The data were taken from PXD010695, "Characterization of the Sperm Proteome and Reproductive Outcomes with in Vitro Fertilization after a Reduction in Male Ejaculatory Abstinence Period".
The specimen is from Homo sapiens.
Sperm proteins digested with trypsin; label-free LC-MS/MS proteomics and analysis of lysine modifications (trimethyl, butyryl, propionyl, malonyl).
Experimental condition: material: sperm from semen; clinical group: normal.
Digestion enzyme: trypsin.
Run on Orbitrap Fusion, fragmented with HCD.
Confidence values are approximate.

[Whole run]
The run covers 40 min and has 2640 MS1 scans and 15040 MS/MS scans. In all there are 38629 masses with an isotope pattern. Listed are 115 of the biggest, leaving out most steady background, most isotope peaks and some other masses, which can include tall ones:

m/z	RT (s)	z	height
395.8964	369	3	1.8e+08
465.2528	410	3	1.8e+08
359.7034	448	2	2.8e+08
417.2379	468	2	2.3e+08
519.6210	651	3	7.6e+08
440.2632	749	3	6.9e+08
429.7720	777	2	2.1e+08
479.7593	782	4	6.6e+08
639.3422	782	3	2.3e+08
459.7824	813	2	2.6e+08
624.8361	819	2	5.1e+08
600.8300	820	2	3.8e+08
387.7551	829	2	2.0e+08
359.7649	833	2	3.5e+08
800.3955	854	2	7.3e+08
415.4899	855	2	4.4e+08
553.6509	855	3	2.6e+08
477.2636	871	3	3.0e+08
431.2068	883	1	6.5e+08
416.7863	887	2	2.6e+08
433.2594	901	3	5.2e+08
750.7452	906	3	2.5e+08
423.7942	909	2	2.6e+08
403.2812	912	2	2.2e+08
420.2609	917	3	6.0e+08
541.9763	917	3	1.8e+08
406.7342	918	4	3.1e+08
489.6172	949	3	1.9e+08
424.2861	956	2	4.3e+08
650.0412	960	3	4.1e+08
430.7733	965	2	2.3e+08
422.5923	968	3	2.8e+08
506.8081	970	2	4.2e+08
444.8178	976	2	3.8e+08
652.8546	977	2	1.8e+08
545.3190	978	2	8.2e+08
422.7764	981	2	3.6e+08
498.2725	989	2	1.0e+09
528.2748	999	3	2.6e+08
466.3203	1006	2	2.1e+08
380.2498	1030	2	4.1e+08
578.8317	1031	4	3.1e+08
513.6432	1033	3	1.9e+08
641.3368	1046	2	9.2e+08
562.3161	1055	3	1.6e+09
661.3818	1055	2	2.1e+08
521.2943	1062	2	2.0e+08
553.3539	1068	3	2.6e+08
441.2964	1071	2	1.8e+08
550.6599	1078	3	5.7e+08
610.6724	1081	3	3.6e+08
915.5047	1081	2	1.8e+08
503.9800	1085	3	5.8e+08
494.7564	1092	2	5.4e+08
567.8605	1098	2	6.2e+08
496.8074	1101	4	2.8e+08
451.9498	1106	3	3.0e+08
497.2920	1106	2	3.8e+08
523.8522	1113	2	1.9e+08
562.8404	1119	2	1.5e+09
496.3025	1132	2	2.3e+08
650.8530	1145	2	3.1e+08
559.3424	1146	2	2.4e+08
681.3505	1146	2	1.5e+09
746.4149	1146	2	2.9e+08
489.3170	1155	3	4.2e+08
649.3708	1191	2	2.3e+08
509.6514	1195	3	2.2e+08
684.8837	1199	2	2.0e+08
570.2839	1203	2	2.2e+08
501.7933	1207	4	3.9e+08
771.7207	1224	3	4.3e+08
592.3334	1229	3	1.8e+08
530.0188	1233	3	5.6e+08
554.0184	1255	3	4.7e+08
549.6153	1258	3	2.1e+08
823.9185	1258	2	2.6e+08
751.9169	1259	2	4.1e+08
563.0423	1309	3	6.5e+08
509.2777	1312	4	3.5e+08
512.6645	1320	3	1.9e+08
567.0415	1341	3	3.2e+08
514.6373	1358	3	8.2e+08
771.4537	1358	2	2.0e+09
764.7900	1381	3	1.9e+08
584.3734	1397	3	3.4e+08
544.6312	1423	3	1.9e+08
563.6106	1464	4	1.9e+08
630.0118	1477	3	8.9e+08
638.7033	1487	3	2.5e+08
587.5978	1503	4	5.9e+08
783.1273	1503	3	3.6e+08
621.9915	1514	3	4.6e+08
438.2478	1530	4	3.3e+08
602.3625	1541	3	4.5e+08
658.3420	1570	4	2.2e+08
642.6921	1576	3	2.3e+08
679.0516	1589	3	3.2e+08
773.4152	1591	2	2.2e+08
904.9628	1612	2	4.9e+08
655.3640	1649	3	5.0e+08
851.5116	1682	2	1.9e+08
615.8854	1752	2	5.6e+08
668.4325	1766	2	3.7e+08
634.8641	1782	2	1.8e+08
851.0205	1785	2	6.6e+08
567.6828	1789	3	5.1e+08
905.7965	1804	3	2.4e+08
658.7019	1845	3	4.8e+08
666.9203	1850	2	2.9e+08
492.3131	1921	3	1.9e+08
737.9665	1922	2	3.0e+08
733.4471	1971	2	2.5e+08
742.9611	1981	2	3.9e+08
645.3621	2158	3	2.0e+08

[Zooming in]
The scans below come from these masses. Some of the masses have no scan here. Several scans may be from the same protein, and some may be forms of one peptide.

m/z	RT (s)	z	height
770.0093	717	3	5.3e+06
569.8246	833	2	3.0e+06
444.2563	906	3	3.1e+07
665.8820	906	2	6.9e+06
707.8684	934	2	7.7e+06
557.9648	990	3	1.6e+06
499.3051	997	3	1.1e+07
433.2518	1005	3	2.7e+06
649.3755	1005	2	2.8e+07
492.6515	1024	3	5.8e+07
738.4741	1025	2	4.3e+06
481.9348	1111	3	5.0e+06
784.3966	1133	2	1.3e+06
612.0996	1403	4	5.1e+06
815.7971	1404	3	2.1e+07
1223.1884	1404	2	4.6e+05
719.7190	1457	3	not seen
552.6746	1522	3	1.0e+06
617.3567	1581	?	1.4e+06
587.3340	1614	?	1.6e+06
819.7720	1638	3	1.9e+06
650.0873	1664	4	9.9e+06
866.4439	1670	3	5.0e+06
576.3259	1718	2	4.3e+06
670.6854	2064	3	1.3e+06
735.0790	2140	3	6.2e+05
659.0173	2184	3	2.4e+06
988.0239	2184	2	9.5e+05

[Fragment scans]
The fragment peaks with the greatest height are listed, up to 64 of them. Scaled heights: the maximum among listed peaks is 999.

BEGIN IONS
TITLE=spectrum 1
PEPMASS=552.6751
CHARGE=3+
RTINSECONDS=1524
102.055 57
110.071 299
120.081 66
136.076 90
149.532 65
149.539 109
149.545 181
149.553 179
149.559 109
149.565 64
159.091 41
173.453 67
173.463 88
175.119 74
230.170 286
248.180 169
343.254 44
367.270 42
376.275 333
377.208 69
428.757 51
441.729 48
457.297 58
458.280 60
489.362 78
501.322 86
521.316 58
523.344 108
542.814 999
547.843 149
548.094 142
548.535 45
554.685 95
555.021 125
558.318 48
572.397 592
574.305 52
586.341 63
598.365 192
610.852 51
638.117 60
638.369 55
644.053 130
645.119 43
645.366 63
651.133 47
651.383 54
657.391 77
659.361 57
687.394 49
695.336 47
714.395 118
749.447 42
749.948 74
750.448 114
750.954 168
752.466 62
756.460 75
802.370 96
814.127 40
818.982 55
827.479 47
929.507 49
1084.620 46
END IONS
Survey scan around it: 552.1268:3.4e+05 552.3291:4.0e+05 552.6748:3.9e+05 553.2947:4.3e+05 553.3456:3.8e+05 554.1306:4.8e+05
Interpretation: [TMT6plex]-LDRLELDPVK[TMT6plex]
Est. probability: 90%
Interpreted peaks: 102.055 E immonium; 230.170 cleaved tag; 343.254 b1; 376.275 y1; 428.757 b5^2; 458.280 b2; 542.814 b7^2; 572.397 y3; 657.391 y9^2; 1084.620 b7

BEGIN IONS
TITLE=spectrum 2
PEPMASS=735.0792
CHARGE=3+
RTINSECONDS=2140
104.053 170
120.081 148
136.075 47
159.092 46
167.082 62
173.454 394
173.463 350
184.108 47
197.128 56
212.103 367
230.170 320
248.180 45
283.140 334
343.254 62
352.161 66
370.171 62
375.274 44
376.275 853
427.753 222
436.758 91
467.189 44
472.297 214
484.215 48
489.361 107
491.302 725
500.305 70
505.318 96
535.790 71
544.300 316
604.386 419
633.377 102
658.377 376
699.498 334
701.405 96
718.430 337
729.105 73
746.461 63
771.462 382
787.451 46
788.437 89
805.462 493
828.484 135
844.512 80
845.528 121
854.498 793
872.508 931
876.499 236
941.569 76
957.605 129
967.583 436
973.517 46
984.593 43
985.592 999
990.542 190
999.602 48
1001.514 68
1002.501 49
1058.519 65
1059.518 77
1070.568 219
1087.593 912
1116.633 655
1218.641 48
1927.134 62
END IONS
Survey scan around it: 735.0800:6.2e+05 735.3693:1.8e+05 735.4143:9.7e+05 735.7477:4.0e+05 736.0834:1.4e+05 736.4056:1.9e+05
Interpretation: [TMT6plex]-LEWLTLMPNASNLDK[TMT6plex]
Est. probability: 99%
Interpreted peaks: 104.053 M immonium; 159.092 W immonium; 184.108 PN-CO internal; 212.103 PN internal; 230.170 cleaved tag; 283.140 PNA internal; 343.254 b1; 370.171 PNAS internal; 376.275 y1; 472.297 b2; 484.215 PNASN internal; 491.302 y2; 535.790 y8-NH3^2; 544.300 y8^2; 604.386 y3; 658.377 b3; 701.405 y4-NH3; 718.430 y4; 771.462 b4; 787.451 y5-H2O; 788.437 y5-NH3; 805.462 y5; 844.512 a5; 854.498 b5-H2O; 872.508 b5; 876.499 y6; 967.583 b6-H2O; 973.517 y7-NH3; 985.592 b6; 990.542 y7; 1070.568 y8-NH3; 1087.593 y8; 1116.633 b7; 1218.641 y9

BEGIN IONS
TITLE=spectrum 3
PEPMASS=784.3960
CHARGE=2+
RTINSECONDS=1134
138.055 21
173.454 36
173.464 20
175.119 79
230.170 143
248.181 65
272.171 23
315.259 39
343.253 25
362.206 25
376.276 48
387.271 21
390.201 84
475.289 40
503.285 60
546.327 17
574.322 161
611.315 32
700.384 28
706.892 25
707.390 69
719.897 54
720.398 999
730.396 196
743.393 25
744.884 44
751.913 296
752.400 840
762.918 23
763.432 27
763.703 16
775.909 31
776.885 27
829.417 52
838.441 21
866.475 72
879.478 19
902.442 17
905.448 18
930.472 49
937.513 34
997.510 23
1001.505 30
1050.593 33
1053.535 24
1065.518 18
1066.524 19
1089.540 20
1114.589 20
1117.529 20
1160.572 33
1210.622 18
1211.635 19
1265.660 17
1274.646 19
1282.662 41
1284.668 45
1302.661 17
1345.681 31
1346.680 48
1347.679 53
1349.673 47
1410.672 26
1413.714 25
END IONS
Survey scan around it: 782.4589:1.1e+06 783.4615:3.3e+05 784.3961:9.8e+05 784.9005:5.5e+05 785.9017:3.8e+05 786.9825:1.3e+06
Interpretation: [TMT6plex]-C[Carbamidomethyl]LAPM[Oxidation]M[Oxidation]SEVIR
Est. probability: 90%
Interpreted peaks: 175.119 y1; 230.170 cleaved tag; 362.206 a1; 387.271 y3; 390.201 b1; 475.289 a2; 503.285 b2; 546.327 a3; 574.322 b3; 752.400 parent-CH4SO^2; 930.472 y8-CH4SO; 1001.505 y9-CH4SO; 1114.589 y10-CH4SO; 1117.529 b8-CH4SO; 1160.572 y10-H2O

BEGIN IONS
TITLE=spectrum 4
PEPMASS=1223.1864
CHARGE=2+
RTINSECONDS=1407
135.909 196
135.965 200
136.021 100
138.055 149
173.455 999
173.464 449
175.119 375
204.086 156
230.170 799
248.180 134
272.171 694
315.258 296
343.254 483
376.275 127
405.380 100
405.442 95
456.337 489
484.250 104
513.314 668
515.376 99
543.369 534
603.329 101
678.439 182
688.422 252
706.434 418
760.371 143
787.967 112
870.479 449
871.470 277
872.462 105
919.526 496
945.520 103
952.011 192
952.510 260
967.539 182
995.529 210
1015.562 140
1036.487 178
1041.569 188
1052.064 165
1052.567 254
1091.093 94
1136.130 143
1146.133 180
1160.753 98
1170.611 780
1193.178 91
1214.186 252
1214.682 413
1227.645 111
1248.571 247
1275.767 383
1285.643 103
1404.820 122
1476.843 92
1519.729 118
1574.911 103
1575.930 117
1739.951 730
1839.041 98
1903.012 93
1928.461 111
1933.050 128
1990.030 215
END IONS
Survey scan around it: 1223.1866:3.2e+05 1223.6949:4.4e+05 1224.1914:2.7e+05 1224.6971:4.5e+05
Interpretation: [TMT6plex]-ILSYPK[TMT6plex]DEAVQTEPIQR
Est. probability: 99%
Interpreted peaks: 175.119 y1; 230.170 cleaved tag; 315.258 a1; 343.254 b1; 456.337 b2; 513.314 y4; 515.376 a3; 543.369 b3; 678.439 a4; 688.422 b4-H2O; 706.434 b4; 787.967 b10^2; 870.479 y13^2; 871.470 y7; 952.011 y14^2; 952.510 y8-H2O; 995.529 y15^2; 1015.562 b14^2; 1041.569 y9; 1052.064 y16^2; 1052.567 y16^2 M+1; 1136.130 b16^2; 1160.753 b6; 1170.611 y10; 1214.186 parent-H2O^2; 1214.682 parent-NH3^2; 1275.767 b7; 1285.643 y11; 1404.820 b8; 1574.911 b10; 1739.951 y13; 1903.012 y14; 1933.050 b13; 1990.030 y15

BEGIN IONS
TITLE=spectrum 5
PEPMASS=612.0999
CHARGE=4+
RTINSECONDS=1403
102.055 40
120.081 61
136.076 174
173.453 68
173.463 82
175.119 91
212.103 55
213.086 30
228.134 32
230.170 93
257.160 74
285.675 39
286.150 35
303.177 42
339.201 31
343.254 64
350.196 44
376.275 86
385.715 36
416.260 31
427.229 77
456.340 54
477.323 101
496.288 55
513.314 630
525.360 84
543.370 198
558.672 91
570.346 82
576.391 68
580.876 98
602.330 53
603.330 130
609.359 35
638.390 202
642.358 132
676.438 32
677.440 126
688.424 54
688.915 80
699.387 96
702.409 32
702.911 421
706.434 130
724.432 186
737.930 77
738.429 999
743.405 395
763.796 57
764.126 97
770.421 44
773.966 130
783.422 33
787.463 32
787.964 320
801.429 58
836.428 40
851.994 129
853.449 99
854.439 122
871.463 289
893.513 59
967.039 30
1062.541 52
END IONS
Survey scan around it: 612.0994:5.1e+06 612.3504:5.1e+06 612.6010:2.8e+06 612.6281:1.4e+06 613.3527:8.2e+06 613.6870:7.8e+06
Same neutral mass as scan 4, at another charge and at about the same time. Shared peaks include that scan's b1, b2, b3, b4, b10^2, y1, y4 and y7.
Interpretation: [TMT6plex]-ILSYPK[TMT6plex]DEAVQTEPIQR
Est. probability: 99%
Interpreted peaks: 102.055 E immonium; 136.076 Y immonium; 175.119 y1; 228.134 VQ internal; 230.170 cleaved tag; 257.160 y4^2; 286.150 y2-NH3; 303.177 y2; 339.201 PIQ internal; 343.254 b1; 416.260 y3; 427.229 y7-H2O^2; 456.340 b2; 496.288 y4-NH3; 513.314 y4; 525.360 b3-H2O; 543.370 b3; 570.346 PK[TMT6plex]D internal; 580.876 b6^2; 638.390 b7^2; 642.358 y5; 688.424 b4-H2O; 699.387 PK[TMT6plex]DE internal; 702.911 b8^2; 706.434 b4; 738.429 b9^2; 743.405 y6; 770.421 PK[TMT6plex]DEA internal; 787.964 b10^2; 851.994 b11^2; 853.449 y7-H2O; 854.439 y7-NH3; 871.463 y7; 893.513 b12-H2O^2; 967.039 b13^2

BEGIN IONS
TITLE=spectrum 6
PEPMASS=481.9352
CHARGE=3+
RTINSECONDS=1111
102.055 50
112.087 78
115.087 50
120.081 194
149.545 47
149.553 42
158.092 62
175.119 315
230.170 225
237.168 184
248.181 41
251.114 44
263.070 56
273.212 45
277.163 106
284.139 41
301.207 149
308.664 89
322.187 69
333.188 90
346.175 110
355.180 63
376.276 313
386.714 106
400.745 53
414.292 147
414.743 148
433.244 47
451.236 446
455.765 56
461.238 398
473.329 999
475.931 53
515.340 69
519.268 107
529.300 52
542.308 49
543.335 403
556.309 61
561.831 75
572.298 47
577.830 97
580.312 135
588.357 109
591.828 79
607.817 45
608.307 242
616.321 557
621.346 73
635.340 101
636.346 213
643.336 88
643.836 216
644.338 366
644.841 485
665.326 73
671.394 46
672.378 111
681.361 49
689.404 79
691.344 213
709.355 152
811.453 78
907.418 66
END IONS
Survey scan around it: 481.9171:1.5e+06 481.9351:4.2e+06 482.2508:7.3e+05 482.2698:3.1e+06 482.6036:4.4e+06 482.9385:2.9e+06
Interpretation: [TMT6plex]-ALEERPWASR
Est. probability: 99%
Interpreted peaks: 102.055 E immonium; 112.087 R-NH3 immonium; 158.092 y1-NH3; 175.119 y1; 230.170 cleaved tag; 273.212 a1; 301.207 b1; 308.664 y5^2; 333.188 y3; 386.714 y6^2; 414.292 b2; 414.743 b5^2; 451.236 y7^2; 475.931 parent-H2O^3; 515.340 a3; 519.268 y4; 543.335 b3; 556.309 b7^2; 572.298 y9^2; 591.828 b8^2; 616.321 y5; 635.340 b9^2; 672.378 b4; 811.453 b5-NH3

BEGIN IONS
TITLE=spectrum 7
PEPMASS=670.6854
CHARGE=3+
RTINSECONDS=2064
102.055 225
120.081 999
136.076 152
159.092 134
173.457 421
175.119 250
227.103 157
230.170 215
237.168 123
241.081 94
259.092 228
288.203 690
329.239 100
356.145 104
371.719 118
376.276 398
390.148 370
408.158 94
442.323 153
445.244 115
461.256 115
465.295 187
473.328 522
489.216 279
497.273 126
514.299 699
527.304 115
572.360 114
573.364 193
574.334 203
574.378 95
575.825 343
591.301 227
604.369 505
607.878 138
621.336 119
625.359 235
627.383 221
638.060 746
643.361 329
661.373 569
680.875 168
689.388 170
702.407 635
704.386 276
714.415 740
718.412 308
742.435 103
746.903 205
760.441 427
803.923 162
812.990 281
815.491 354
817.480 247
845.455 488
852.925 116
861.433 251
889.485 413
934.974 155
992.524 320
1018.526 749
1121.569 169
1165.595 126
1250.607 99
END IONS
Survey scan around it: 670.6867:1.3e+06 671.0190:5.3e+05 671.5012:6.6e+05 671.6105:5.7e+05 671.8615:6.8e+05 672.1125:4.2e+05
Interpretation: [TMT6plex]-SGSLSVEEFMSLPELR
Est. probability: 99%
Interpreted peaks: 102.055 E immonium; 120.081 F immonium; 175.119 y1; 227.103 PE internal; 230.170 cleaved tag; 241.081 EE-H2O internal; 259.092 EE internal; 288.203 y2; 390.148 EFM-H2O internal; 408.158 EFM internal; 461.256 b3; 497.273 y4-NH3; 514.299 y4; 627.383 y5; 643.361 b5-H2O; 661.373 b5; 714.415 y6; 742.435 b6-H2O; 760.441 b6; 845.455 y7; 889.485 b7; 992.524 y8; 1018.526 b8; 1121.569 y9; 1165.595 b9; 1250.607 y10
Probably mixed in: [TMT6plex]-VIMELFDNDQVGK[TMT6plex]DEFLGR [z=4] - 442.323 b2; 573.364 b3; 621.336 y5; 702.407 b4; 815.491 b5

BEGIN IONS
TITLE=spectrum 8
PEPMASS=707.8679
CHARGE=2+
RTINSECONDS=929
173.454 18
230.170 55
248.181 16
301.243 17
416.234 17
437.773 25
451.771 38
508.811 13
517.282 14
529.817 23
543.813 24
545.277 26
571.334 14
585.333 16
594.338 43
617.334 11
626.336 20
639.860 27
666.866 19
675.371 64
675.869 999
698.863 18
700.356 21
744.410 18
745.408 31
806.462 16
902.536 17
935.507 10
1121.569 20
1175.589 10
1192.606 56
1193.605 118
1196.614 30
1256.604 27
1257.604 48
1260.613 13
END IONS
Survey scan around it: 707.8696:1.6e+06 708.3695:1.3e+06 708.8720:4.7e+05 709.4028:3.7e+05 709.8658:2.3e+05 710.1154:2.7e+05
Interpretation: [TMT6plex]-GEEK[TMT6plex]PSM[Oxidation]Y
Est. probability: 90%
Interpreted peaks: 230.170 cleaved tag; 416.234 b2; 451.771 b4^2; 517.282 a3; 543.813 b6^2; 545.277 b3; 617.334 b7^2; 675.869 parent-CH4SO^2; 698.863 parent-H2O^2; 806.462 y5-CH4SO; 902.536 b4; 935.507 y6-CH4SO

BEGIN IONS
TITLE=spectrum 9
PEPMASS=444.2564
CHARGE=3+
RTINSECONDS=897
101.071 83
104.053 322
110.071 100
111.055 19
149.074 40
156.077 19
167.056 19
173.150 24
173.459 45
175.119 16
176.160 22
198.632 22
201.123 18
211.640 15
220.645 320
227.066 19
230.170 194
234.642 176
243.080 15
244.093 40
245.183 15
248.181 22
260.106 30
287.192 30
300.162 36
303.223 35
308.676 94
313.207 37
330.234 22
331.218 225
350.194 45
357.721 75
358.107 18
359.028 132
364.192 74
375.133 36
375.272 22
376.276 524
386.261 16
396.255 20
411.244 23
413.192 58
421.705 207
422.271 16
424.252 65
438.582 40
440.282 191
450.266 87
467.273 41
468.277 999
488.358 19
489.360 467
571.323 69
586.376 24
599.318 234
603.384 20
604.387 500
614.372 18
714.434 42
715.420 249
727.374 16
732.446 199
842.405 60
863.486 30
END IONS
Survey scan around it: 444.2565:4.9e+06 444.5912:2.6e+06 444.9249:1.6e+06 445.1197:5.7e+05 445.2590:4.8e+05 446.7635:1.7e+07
Interpretation: [TMT6plex]-THMQDLK[TMT6plex]
Est. probability: 99%
Interpreted peaks: 101.071 Q immonium; 104.053 M immonium; 110.071 H immonium; 230.170 cleaved tag; 234.642 b2^2; 244.093 QD internal; 245.183 y2^2; 260.106 MQ internal; 300.162 b3^2; 303.223 a1; 331.218 b1; 357.721 y4-H2O^2; 364.192 b4^2; 375.133 MQD internal; 376.276 y1; 413.192 b5-NH3^2; 421.705 b5^2; 438.582 parent-NH3^3; 440.282 a2; 450.266 b2-H2O; 468.277 b2; 489.360 y2; 571.323 a3; 586.376 y3-H2O; 599.318 b3; 604.387 y3; 714.434 y4-H2O; 715.420 y4-NH3; 727.374 b4; 732.446 y4; 842.405 b5; 863.486 y5

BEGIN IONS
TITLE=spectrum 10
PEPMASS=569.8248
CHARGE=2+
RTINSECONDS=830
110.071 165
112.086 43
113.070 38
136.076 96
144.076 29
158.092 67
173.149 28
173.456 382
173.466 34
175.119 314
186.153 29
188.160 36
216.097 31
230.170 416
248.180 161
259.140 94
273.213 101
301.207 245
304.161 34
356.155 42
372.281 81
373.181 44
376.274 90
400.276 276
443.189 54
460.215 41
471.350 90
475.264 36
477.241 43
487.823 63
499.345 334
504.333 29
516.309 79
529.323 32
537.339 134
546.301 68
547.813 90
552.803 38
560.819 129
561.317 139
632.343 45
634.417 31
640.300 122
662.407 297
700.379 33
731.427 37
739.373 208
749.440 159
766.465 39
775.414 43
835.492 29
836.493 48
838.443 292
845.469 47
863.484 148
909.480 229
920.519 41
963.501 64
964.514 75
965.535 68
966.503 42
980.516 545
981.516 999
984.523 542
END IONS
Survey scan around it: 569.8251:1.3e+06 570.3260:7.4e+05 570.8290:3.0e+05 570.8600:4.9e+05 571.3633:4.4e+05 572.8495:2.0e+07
Interpretation: [TMT6plex]-AVVYSNTR
Est. probability: 99%
Interpreted peaks: 112.086 R-NH3 immonium; 136.076 Y immonium; 158.092 y1-NH3; 175.119 y1; 216.097 NT internal; 230.170 cleaved tag; 259.140 y2-NH3; 273.213 a1; 301.207 b1; 372.281 a2; 373.181 y3-NH3; 400.276 b2; 460.215 y4-NH3; 471.350 a3; 477.241 y4; 499.345 b3; 560.819 parent-H2O^2; 561.317 parent-NH3^2; 634.417 a4; 640.300 y5; 662.407 b4; 731.427 b5-H2O; 739.373 y6; 749.440 b5; 835.492 a6; 838.443 y7; 845.469 b6-H2O; 863.484 b6

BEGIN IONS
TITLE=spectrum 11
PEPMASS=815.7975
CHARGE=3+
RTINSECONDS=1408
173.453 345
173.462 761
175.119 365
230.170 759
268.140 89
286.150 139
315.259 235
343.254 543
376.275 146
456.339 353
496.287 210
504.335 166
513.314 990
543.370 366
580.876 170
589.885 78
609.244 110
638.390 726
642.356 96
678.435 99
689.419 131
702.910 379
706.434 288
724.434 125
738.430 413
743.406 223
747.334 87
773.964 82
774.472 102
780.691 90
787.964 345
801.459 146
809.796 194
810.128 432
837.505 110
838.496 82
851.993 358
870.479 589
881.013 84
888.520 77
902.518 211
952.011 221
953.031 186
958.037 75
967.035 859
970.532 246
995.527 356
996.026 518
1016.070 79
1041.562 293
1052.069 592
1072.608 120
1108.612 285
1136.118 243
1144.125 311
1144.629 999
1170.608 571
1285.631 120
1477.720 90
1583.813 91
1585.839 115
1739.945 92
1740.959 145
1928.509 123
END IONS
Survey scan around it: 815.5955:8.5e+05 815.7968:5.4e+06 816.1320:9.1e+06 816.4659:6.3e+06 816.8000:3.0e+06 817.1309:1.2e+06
Same neutral mass as scan 5, at another charge and at about the same time. Recurring here: scan 5's b9^2, b10^2, b11^2, b13^2, y1, y4, y5 and y6.
Interpretation: [TMT6plex]-ILSYPK[TMT6plex]DEAVQTEPIQR
Est. probability: 99%
Interpreted peaks: 175.119 y1; 230.170 cleaved tag; 286.150 y2-NH3; 315.259 a1; 343.254 b1; 456.339 b2; 496.287 y4-NH3; 513.314 y4; 543.370 b3; 580.876 b6^2; 638.390 b7^2; 642.356 y5; 678.435 a4; 702.910 b8^2; 706.434 b4; 738.430 b9^2; 743.406 y6; 787.964 b10^2; 809.796 parent-H2O^3; 810.128 parent-NH3^3; 851.993 b11^2; 870.479 y13^2; 902.518 b12^2; 952.011 y14^2; 958.037 b13-H2O^2; 967.035 b13^2; 970.532 y8; 995.527 y15^2; 996.026 y15^2 M+1; 1041.562 y9; 1052.069 y16^2; 1170.608 y10; 1285.631 y11; 1739.945 y13; 1740.959 y13 M+1

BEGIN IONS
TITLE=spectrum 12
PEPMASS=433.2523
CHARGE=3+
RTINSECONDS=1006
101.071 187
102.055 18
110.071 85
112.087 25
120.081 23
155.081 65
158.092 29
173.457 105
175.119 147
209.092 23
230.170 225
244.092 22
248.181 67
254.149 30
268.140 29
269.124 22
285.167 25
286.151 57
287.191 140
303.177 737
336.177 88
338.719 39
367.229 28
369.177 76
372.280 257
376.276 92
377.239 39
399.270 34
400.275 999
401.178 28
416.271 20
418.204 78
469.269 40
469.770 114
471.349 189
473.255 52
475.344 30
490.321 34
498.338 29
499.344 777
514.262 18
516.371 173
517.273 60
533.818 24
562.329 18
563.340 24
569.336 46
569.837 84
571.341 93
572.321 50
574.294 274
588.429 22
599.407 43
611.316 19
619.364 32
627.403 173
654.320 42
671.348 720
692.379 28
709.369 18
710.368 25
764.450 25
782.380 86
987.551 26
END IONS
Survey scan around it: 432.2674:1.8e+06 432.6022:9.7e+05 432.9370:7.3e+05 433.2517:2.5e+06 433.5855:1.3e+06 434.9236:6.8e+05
Interpretation: [TMT6plex]-GLVQPGVDQR
Est. probability: 99%
Interpreted peaks: 101.071 Q immonium; 112.087 R-NH3 immonium; 155.081 PG internal; 158.092 y1-NH3; 175.119 y1; 230.170 cleaved tag; 244.092 DQ internal; 254.149 PGV internal; 285.167 y2-H2O; 286.151 y2-NH3; 287.191 b1; 303.177 y2; 336.177 y6^2; 369.177 PGVD internal; 372.280 a2; 400.275 b2; 401.178 y3-NH3; 418.204 y3; 471.349 a3; 499.344 b3; 517.273 y4; 574.294 y5; 599.407 a4; 627.403 b4; 654.320 y6-NH3; 671.348 y6; 764.450 b6-NH3; 782.380 y7-NH3

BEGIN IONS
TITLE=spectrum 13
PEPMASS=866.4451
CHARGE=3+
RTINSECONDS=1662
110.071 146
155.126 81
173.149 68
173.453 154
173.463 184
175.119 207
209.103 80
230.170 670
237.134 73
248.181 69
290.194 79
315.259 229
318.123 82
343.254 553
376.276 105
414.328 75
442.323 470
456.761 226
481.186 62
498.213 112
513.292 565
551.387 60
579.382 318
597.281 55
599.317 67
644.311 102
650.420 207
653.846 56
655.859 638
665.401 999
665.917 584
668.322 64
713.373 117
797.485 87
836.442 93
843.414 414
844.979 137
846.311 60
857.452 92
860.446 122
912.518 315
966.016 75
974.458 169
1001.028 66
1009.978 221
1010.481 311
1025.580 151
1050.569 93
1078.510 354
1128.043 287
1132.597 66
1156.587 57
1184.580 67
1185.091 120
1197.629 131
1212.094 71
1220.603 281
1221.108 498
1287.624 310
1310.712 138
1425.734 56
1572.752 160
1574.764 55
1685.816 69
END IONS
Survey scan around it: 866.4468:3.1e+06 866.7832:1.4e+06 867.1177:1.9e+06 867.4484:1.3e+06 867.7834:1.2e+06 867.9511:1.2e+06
Interpretation: [TMT6plex]-IVHAFDMEDLGDK[TMT6plex]AVYC[Carbamidomethyl]R
Est. probability: 99%
Interpreted peaks: 110.071 H immonium; 175.119 y1; 209.103 HA internal; 230.170 cleaved tag; 237.134 VH internal; 290.194 b3^2; 315.259 a1; 318.123 y2-NH3; 343.254 b1; 414.328 a2; 442.323 b2; 456.761 b6^2; 481.186 y3-NH3; 498.213 y3; 513.292 y6^2; 551.387 a3; 579.382 b3; 597.281 y4; 599.317 y8^2; 644.311 b9^2; 650.420 b4; 655.859 y9^2; 668.322 y5; 713.373 y10^2; 797.485 b5; 843.414 y12^2; 860.446 parent-H2O^3; 912.518 b6; 974.458 y14^2; 1001.028 b14^2; 1009.978 y15^2; 1010.481 y15^2 M+1; 1025.580 y6; 1050.569 b15^2; 1078.510 y16^2; 1128.043 y17^2; 1197.629 y8; 1287.624 b9; 1310.712 y9; 1425.734 y10; 1572.752 b12; 1685.816 y12

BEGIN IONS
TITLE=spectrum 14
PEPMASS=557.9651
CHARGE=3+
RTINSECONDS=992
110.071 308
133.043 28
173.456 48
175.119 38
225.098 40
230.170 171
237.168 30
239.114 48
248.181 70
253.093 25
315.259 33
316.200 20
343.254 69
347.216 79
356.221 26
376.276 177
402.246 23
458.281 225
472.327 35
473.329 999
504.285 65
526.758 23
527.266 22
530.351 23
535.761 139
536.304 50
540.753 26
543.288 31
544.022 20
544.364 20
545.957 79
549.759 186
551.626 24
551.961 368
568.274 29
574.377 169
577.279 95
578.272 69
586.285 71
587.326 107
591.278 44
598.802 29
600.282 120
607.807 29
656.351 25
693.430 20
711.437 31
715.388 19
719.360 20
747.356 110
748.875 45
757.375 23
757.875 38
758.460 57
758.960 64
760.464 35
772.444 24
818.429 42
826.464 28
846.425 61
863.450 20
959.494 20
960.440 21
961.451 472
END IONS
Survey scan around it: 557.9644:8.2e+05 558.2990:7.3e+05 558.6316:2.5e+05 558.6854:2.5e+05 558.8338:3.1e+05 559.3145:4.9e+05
Interpretation: [TMT6plex]-LN[Deamidated]EC[Carbamidomethyl]VDHTPK[TMT6plex]
Est. probability: 99%
Interpreted peaks: 110.071 H immonium; 133.043 C(cam) immonium; 225.098 DH-CO internal; 230.170 cleaved tag; 237.168 y2^2; 239.114 HT internal; 253.093 DH internal; 315.259 a1; 343.254 b1; 347.216 y4-H2O^2; 356.221 y4^2; 376.276 y1; 458.281 b2; 473.329 y2; 540.753 b7-H2O^2; 543.288 y7^2; 549.759 b7^2; 551.961 parent-H2O^3; 574.377 y3; 587.326 b3; 591.278 b8-H2O^2; 598.802 y8-H2O^2; 600.282 b8^2; 607.807 y8^2; 693.430 y4-H2O; 711.437 y4; 719.360 a4; 747.356 b4; 818.429 a5; 826.464 y5; 846.425 b5; 961.451 b6

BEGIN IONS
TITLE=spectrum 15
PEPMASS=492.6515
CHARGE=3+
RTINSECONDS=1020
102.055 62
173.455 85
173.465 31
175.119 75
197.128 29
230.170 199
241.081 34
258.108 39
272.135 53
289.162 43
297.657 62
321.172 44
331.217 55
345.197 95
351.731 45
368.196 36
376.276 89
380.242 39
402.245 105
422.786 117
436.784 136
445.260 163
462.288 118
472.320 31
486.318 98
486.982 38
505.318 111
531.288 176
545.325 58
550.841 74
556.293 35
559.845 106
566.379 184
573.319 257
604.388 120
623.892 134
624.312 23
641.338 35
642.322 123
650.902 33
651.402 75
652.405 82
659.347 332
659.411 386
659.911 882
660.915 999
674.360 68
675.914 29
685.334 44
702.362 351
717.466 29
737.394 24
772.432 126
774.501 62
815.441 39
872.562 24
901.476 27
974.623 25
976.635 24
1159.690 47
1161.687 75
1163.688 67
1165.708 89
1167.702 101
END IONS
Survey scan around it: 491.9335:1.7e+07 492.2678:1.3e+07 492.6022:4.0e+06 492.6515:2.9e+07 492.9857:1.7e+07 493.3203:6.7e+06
Interpretation: [TMT6plex]-DK[TMT6plex]GLVEK[TMT6plex]
Est. probability: 99%
Interpreted peaks: 102.055 E immonium; 230.170 cleaved tag; 345.197 b1; 351.731 b2^2; 376.276 y1; 380.242 b3^2; 436.784 b4^2; 486.318 b5^2; 505.318 y2; 550.841 b6^2; 566.379 y6^2; 604.388 y3; 717.466 y4; 872.562 b4

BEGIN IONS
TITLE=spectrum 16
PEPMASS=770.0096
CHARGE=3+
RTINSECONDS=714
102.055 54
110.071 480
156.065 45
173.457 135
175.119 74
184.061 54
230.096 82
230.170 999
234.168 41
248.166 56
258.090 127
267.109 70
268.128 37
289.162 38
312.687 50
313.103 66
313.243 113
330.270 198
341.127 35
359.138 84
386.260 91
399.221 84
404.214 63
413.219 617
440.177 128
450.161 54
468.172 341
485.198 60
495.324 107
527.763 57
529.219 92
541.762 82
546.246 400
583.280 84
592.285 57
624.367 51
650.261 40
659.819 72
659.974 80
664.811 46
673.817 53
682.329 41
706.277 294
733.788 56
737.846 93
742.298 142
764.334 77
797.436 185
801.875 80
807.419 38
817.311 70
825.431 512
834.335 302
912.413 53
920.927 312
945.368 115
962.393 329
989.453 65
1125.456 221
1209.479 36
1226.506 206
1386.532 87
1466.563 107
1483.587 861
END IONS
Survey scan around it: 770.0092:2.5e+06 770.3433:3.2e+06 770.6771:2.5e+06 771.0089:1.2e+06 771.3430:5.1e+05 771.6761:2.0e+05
Interpretation: [TMT6plex]-TEHK[Succinyl]PC[Carbamidomethyl]TYQQC[Carbamidomethyl]PC[Carbamidomethyl]NR
Est. probability: 85%
Interpreted peaks: 102.055 E immonium; 110.071 H immonium; 175.119 y1; 230.096 PC[Carbamidomethyl]-CO internal; 230.170 cleaved tag; 258.090 PC[Carbamidomethyl] internal; 267.109 EH internal; 289.162 y2; 341.127 PC[Carbamidomethyl]T-H2O internal; 359.138 PC[Carbamidomethyl]T internal; 404.214 b4-H2O^2; 413.219 b4^2; 529.219 y4-NH3; 541.762 b6^2; 546.246 y4; 583.280 b7-H2O^2; 592.285 b7^2; 650.261 PC[Carbamidomethyl]TYQ internal; 664.811 b8-H2O^2; 673.817 b8^2; 706.277 y5; 733.788 y11-NH3^2; 737.846 b9^2; 742.298 y11^2; 764.334 parent-NH3^3; 797.436 a4; 801.875 b10^2; 807.419 b4-H2O; 817.311 y6-NH3; 825.431 b4; 834.335 y6; 945.368 y7-NH3; 962.393 y7; 1125.456 y8; 1209.479 y9-NH3; 1226.506 y9; 1386.532 y10; 1466.563 y11-NH3; 1483.587 y11

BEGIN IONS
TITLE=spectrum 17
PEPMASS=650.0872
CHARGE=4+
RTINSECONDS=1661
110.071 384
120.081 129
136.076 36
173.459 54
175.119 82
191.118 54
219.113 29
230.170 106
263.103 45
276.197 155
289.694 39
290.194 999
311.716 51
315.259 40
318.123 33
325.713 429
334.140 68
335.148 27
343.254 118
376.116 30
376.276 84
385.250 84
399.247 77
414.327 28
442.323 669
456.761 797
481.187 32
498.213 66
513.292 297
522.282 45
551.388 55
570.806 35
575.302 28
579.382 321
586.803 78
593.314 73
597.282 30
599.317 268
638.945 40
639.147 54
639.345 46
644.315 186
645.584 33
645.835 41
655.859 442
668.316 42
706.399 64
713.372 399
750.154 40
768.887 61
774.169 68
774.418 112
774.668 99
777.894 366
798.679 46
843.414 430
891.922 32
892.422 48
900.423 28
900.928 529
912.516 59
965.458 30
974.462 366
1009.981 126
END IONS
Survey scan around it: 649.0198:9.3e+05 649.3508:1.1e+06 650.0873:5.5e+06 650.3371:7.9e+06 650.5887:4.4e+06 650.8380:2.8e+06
Same neutral mass as scan 13, at another charge and at about the same time. Recurring here: scan 13's y5, y6^2, y8^2, y9^2, y10^2, y12^2, y14^2 and y15^2.
Interpretation: [TMT6plex]-IVHAFDMEDLGDK[TMT6plex]AVYC[Carbamidomethyl]R
Est. probability: 99%
Interpreted peaks: 110.071 H immonium; 120.081 F immonium; 136.076 Y immonium; 175.119 y1; 191.118 AF-CO internal; 219.113 AF internal; 230.170 cleaved tag; 263.103 FD internal; 290.194 b3^2; 315.259 a1; 318.123 y2-NH3; 325.713 b4^2; 334.140 AFD internal; 335.148 y2; 343.254 b1; 376.116 DME internal; 399.247 b5^2; 414.327 a2; 442.323 b2; 456.761 b6^2; 481.187 y3-NH3; 498.213 y3; 513.292 y6^2; 522.282 b7^2; 551.388 a3; 570.806 y7^2; 579.382 b3; 586.803 b8^2; 597.282 y4; 599.317 y8^2; 644.315 b9^2; 645.584 parent-H2O^4; 645.835 parent-NH3^4; 655.859 y9^2; 668.316 y5; 713.372 y10^2; 768.887 y11-H2O^2; 777.894 y11^2; 843.414 y12^2; 891.922 y13-H2O^2; 892.422 y13-NH3^2; 900.928 y13^2; 912.516 b6; 965.458 y14-H2O^2; 974.462 y14^2; 1009.981 y15^2

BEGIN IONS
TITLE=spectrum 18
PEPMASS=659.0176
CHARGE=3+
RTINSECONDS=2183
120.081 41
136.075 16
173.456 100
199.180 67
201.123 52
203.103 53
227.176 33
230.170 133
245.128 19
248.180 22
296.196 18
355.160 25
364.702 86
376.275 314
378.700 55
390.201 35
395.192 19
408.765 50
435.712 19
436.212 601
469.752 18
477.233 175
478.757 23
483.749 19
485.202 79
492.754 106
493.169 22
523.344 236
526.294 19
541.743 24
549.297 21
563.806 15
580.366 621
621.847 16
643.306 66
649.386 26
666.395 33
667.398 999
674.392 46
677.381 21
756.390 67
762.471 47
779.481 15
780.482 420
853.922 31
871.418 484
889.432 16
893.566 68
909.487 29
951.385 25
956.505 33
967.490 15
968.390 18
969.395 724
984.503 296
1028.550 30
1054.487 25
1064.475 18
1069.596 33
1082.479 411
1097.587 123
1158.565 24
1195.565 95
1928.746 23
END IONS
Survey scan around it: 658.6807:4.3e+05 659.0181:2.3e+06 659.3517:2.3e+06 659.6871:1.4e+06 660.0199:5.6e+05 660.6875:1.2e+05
Interpretation: [TMT6plex]-C[Carbamidomethyl]SPS[Phospho]LDLLLSGFK[TMT6plex]
Est. probability: 90%
Interpreted peaks: 120.081 F immonium; 199.180 LL-CO internal; 201.123 LS internal; 227.176 LL internal; 230.170 cleaved tag; 376.275 y1; 390.201 b1; 477.233 b2; 493.169 PS[Phospho]LD internal; 523.344 y2; 580.366 y3; 643.306 b4-H3PO4; 649.386 y4-H2O; 667.398 y4; 756.390 b5-H3PO4; 762.471 y5-H2O; 780.482 y5; 871.418 b6-H3PO4; 893.566 y6; 951.385 b6-H2O; 969.395 b6; 984.503 b7-H3PO4; 1054.487 a7; 1064.475 b7-H2O; 1082.479 b7; 1097.587 b8-H3PO4; 1195.565 b8

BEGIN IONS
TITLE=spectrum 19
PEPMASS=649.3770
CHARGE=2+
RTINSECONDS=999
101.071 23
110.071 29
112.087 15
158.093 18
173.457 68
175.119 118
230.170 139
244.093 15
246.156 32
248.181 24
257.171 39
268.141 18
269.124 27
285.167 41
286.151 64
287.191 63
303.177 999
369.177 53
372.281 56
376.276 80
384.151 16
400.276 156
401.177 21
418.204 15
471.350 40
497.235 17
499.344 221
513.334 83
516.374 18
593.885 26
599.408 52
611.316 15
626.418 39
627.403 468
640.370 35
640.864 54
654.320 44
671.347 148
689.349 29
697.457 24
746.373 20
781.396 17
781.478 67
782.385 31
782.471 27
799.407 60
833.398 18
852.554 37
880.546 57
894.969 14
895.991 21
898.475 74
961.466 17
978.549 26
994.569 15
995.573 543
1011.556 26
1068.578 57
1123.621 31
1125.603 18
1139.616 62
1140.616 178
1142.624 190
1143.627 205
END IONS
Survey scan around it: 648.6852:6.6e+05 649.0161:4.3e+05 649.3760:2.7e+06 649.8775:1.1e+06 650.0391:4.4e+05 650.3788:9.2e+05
Same neutral mass as scan 12, in a different charge state and at about the same time. Recurring here: that scan's b1, b2, b3, b4, y1, y2, y3 and y6.
Interpretation: [TMT6plex]-GLVQPGVDQR
Est. probability: 99%
Interpreted peaks: 101.071 Q immonium; 112.087 R-NH3 immonium; 158.093 y1-NH3; 175.119 y1; 230.170 cleaved tag; 244.093 DQ internal; 285.167 y2-H2O; 286.151 y2-NH3; 287.191 b1; 303.177 y2; 369.177 PGVD internal; 372.281 a2; 400.276 b2; 401.177 y3-NH3; 418.204 y3; 471.350 a3; 497.235 PGVDQ internal; 499.344 b3; 599.408 a4; 627.403 b4; 640.370 parent-H2O^2; 640.864 parent-NH3^2; 654.320 y6-NH3; 671.347 y6; 781.396 y7-H2O; 781.478 b6; 782.385 y7-NH3; 799.407 y7; 852.554 a7; 880.546 b7; 898.475 y8; 978.549 b8-NH3; 995.573 b8; 1011.556 y9; 1123.621 b9

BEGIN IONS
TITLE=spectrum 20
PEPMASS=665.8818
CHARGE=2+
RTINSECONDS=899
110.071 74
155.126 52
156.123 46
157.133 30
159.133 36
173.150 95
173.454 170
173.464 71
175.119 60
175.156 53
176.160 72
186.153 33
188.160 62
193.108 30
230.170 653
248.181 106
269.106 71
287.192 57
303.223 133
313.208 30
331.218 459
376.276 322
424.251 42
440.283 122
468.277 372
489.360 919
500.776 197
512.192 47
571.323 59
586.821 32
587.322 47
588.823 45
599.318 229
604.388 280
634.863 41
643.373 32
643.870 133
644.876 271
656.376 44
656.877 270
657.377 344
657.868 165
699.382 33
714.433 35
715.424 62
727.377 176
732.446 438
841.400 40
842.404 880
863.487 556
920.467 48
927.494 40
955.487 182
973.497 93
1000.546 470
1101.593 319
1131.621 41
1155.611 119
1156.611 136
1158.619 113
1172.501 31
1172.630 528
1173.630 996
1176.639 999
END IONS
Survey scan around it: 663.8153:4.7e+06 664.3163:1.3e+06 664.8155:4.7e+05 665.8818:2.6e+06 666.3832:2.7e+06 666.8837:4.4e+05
Same neutral mass as scan 9, at another charge and at about the same time. The peaks in common include scan 9's b3, b4, b5, y1, y2, y3, y4 and y5.
Interpretation: [TMT6plex]-THMQDLK[TMT6plex]
Est. probability: 99%
Interpreted peaks: 110.071 H immonium; 230.170 cleaved tag; 269.106 HM internal; 303.223 a1; 331.218 b1; 376.276 y1; 440.283 a2; 468.277 b2; 489.360 y2; 500.776 y6^2; 512.192 HMQD internal; 571.323 a3; 599.318 b3; 604.388 y3; 656.877 parent-H2O^2; 657.377 parent-H2O^2 M+1; 699.382 a4; 714.433 y4-H2O; 715.424 y4-NH3; 727.377 b4; 732.446 y4; 842.404 b5; 863.487 y5; 927.494 a6; 955.487 b6; 1000.546 y6

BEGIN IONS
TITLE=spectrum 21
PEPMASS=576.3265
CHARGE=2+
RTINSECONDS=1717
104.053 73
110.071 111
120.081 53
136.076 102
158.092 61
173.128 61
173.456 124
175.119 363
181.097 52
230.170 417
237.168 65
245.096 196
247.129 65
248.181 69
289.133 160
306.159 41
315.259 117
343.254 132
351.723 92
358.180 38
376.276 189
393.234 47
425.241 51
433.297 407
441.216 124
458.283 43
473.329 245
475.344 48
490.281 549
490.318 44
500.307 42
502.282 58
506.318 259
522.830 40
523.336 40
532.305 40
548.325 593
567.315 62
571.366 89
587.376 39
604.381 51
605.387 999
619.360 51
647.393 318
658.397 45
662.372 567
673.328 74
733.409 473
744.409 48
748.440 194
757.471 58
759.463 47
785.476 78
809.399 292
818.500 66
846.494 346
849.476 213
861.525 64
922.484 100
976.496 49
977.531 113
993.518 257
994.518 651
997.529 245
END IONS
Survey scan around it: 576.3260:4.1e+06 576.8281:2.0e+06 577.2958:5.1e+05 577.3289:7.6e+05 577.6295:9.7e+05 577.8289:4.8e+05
Interpretation: [TMT6plex]-IGFDAIMR
Est. probability: 99%
Interpreted peaks: 104.053 M immonium; 120.081 F immonium; 158.092 y1-NH3; 175.119 y1; 230.170 cleaved tag; 289.133 y2-NH3; 306.159 y2; 315.259 a1; 343.254 b1; 490.281 y4; 662.372 b4; 733.409 b5; 809.399 y7; 818.500 a6; 846.494 b6; 977.531 b7

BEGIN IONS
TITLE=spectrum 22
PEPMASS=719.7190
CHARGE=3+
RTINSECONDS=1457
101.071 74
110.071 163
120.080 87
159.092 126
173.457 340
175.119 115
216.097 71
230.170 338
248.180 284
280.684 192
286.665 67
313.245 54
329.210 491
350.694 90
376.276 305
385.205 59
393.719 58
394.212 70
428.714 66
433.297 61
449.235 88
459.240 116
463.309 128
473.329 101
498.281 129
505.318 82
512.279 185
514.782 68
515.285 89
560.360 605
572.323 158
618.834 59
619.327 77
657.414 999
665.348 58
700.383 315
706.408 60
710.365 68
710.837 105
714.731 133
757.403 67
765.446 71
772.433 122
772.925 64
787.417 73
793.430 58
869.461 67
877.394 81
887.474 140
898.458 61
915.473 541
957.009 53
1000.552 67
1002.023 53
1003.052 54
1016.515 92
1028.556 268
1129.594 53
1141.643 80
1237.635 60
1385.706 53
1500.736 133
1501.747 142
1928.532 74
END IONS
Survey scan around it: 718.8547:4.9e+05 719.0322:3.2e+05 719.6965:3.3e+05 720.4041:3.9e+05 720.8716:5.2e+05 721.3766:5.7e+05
Interpretation: [TMT6plex]-NN[Deamidated]LQSQILEDDPPSK[TMT6plex]
Est. probability: 65%
Not ruled out: [TMT6plex]-N[Deamidated]NLQSQILEDDPPSK[TMT6plex] (35%)
The peaks do not settle the modification site.
Interpreted peaks (best match): 101.071 Q immonium; 216.097 QS internal; 230.170 cleaved tag; 280.684 y3^2; 329.210 y4^2; 376.276 y1; 459.240 b2; 463.309 y2; 560.360 y3; 572.323 b3; 657.414 y4; 700.383 b4; 772.433 y5; 787.417 b5; 869.461 y6-H2O; 887.474 y6; 915.473 b6; 1016.515 y7; 1028.556 b7; 1129.594 y8; 1141.643 b8; 1385.706 b10; 1500.736 b11; 1501.747 b11 M+1

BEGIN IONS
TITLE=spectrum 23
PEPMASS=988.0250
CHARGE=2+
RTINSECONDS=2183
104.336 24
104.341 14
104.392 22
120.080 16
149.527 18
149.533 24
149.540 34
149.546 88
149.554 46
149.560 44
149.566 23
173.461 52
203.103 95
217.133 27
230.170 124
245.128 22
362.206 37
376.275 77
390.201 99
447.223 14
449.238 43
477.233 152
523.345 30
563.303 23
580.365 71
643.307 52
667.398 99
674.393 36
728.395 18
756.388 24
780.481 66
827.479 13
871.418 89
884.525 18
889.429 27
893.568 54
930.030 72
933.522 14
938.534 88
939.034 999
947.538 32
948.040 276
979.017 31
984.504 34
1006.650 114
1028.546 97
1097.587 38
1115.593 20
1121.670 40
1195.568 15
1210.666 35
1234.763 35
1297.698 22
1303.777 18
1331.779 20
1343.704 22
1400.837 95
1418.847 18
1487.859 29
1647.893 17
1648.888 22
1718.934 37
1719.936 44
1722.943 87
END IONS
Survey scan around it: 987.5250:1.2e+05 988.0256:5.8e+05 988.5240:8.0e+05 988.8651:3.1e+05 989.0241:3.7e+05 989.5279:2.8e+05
Same neutral mass as scan 18, at another charge and at about the same time. Shared peaks include that scan's b2, b8, y1, y2, y3, y4, y5 and y6.
Interpretation: [TMT6plex]-C[Carbamidomethyl]SPS[Phospho]LDLLLSGFK[TMT6plex]
Est. probability: 98%
Interpreted peaks: 120.080 F immonium; 230.170 cleaved tag; 362.206 a1; 376.275 y1; 390.201 b1; 449.238 a2; 477.233 b2; 523.345 y2; 580.365 y3; 643.307 b4-H3PO4; 667.398 y4; 756.388 b5-H3PO4; 780.481 y5; 871.418 b6-H3PO4; 893.568 y6; 939.034 parent-H3PO4^2; 979.017 parent-H2O^2; 984.504 b7-H3PO4; 1006.650 y7; 1097.587 b8-H3PO4; 1121.670 y8; 1195.568 b8; 1210.666 b9-H3PO4; 1234.763 y9; 1297.698 b10-H3PO4; 1303.777 y10-H3PO4; 1400.837 y11-H3PO4; 1487.859 y12-H3PO4

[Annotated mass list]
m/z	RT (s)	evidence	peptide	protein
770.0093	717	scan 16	[TMT6plex]-TEHK[Succinyl]PC[Carbamidomethyl]TYQQC[Carbamidomethyl]PC[Carbamidomethyl]NR	MENT
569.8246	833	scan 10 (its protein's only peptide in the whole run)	[TMT6plex]-AVVYSNTR	TRAPPC10 (rests on one peptide)
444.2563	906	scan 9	[TMT6plex]-THMQDLK[TMT6plex]	SEPTIN4 (or a close relative)
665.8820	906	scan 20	[TMT6plex]-THMQDLK[TMT6plex]	SEPTIN4 (or a close relative)
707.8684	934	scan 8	[TMT6plex]-GEEK[TMT6plex]PSM[Oxidation]Y	PSME2
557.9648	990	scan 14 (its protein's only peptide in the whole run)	[TMT6plex]-LN[Deamidated]EC[Carbamidomethyl]VDHTPK[TMT6plex]	GSTO1 (rests on one peptide)
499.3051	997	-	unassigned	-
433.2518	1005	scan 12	[TMT6plex]-GLVQPGVDQR	QRICH2
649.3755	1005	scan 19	[TMT6plex]-GLVQPGVDQR	QRICH2
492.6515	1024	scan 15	[TMT6plex]-DK[TMT6plex]GLVEK[TMT6plex]	HADHA
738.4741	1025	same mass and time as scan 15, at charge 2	[TMT6plex]-DK[TMT6plex]GLVEK[TMT6plex]	HADHA
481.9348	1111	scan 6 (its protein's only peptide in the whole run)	[TMT6plex]-ALEERPWASR	CDRT4 (rests on one peptide)
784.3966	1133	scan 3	[TMT6plex]-C[Carbamidomethyl]LAPM[Oxidation]M[Oxidation]SEVIR	HADHA
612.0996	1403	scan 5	[TMT6plex]-ILSYPK[TMT6plex]DEAVQTEPIQR	SEPTIN4 (or a close relative)
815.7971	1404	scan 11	[TMT6plex]-ILSYPK[TMT6plex]DEAVQTEPIQR	SEPTIN4 (or a close relative)
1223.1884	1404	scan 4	[TMT6plex]-ILSYPK[TMT6plex]DEAVQTEPIQR	SEPTIN4 (or a close relative)
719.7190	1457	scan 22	[TMT6plex]-NN[Deamidated]LQSQILEDDPPSK[TMT6plex] (site uncertain)	SEPTIN4 (or a close relative)
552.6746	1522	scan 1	[TMT6plex]-LDRLELDPVK[TMT6plex]	QRICH2
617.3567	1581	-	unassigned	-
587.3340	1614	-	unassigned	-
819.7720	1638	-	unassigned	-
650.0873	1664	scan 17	[TMT6plex]-IVHAFDMEDLGDK[TMT6plex]AVYC[Carbamidomethyl]R	CISD1
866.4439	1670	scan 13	[TMT6plex]-IVHAFDMEDLGDK[TMT6plex]AVYC[Carbamidomethyl]R	CISD1
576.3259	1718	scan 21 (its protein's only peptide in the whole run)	[TMT6plex]-IGFDAIMR	SEC24D (rests on one peptide)
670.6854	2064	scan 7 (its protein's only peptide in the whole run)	[TMT6plex]-SGSLSVEEFMSLPELR	PPP3R2 (rests on one peptide)
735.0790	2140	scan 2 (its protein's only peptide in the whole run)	[TMT6plex]-LEWLTLMPNASNLDK[TMT6plex]	ESYT2 (rests on one peptide)
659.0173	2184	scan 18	[TMT6plex]-C[Carbamidomethyl]SPS[Phospho]LDLLLSGFK[TMT6plex]	SEPTIN4 (or a close relative)
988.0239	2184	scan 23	[TMT6plex]-C[Carbamidomethyl]SPS[Phospho]LDLLLSGFK[TMT6plex]	SEPTIN4 (or a close relative)

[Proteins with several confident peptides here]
- Scans 1, 12 and 19: 2 peptides of Glutamine-rich protein 2 (QRICH2, Q9H0J4). These scans cover residues 563-572 and 1377-1386 of its 1663 residues.
- Scans 3 and 15: 2 peptides of Trifunctional enzyme subunit alpha, mitochondrial (HADHA, P40939). These scans cover residues 261-267 and 550-560 of its 763 residues.
- Scans 4, 5, 9, 11, 18, 20, 22 and 23: 4 peptides of Isoform 7 of Septin-4 (SEPTIN4, O43236-7). These scans cover residues 166-180, 193-209, 451-463 and 908-914 of its 996 residues. Each could also come from a close relative.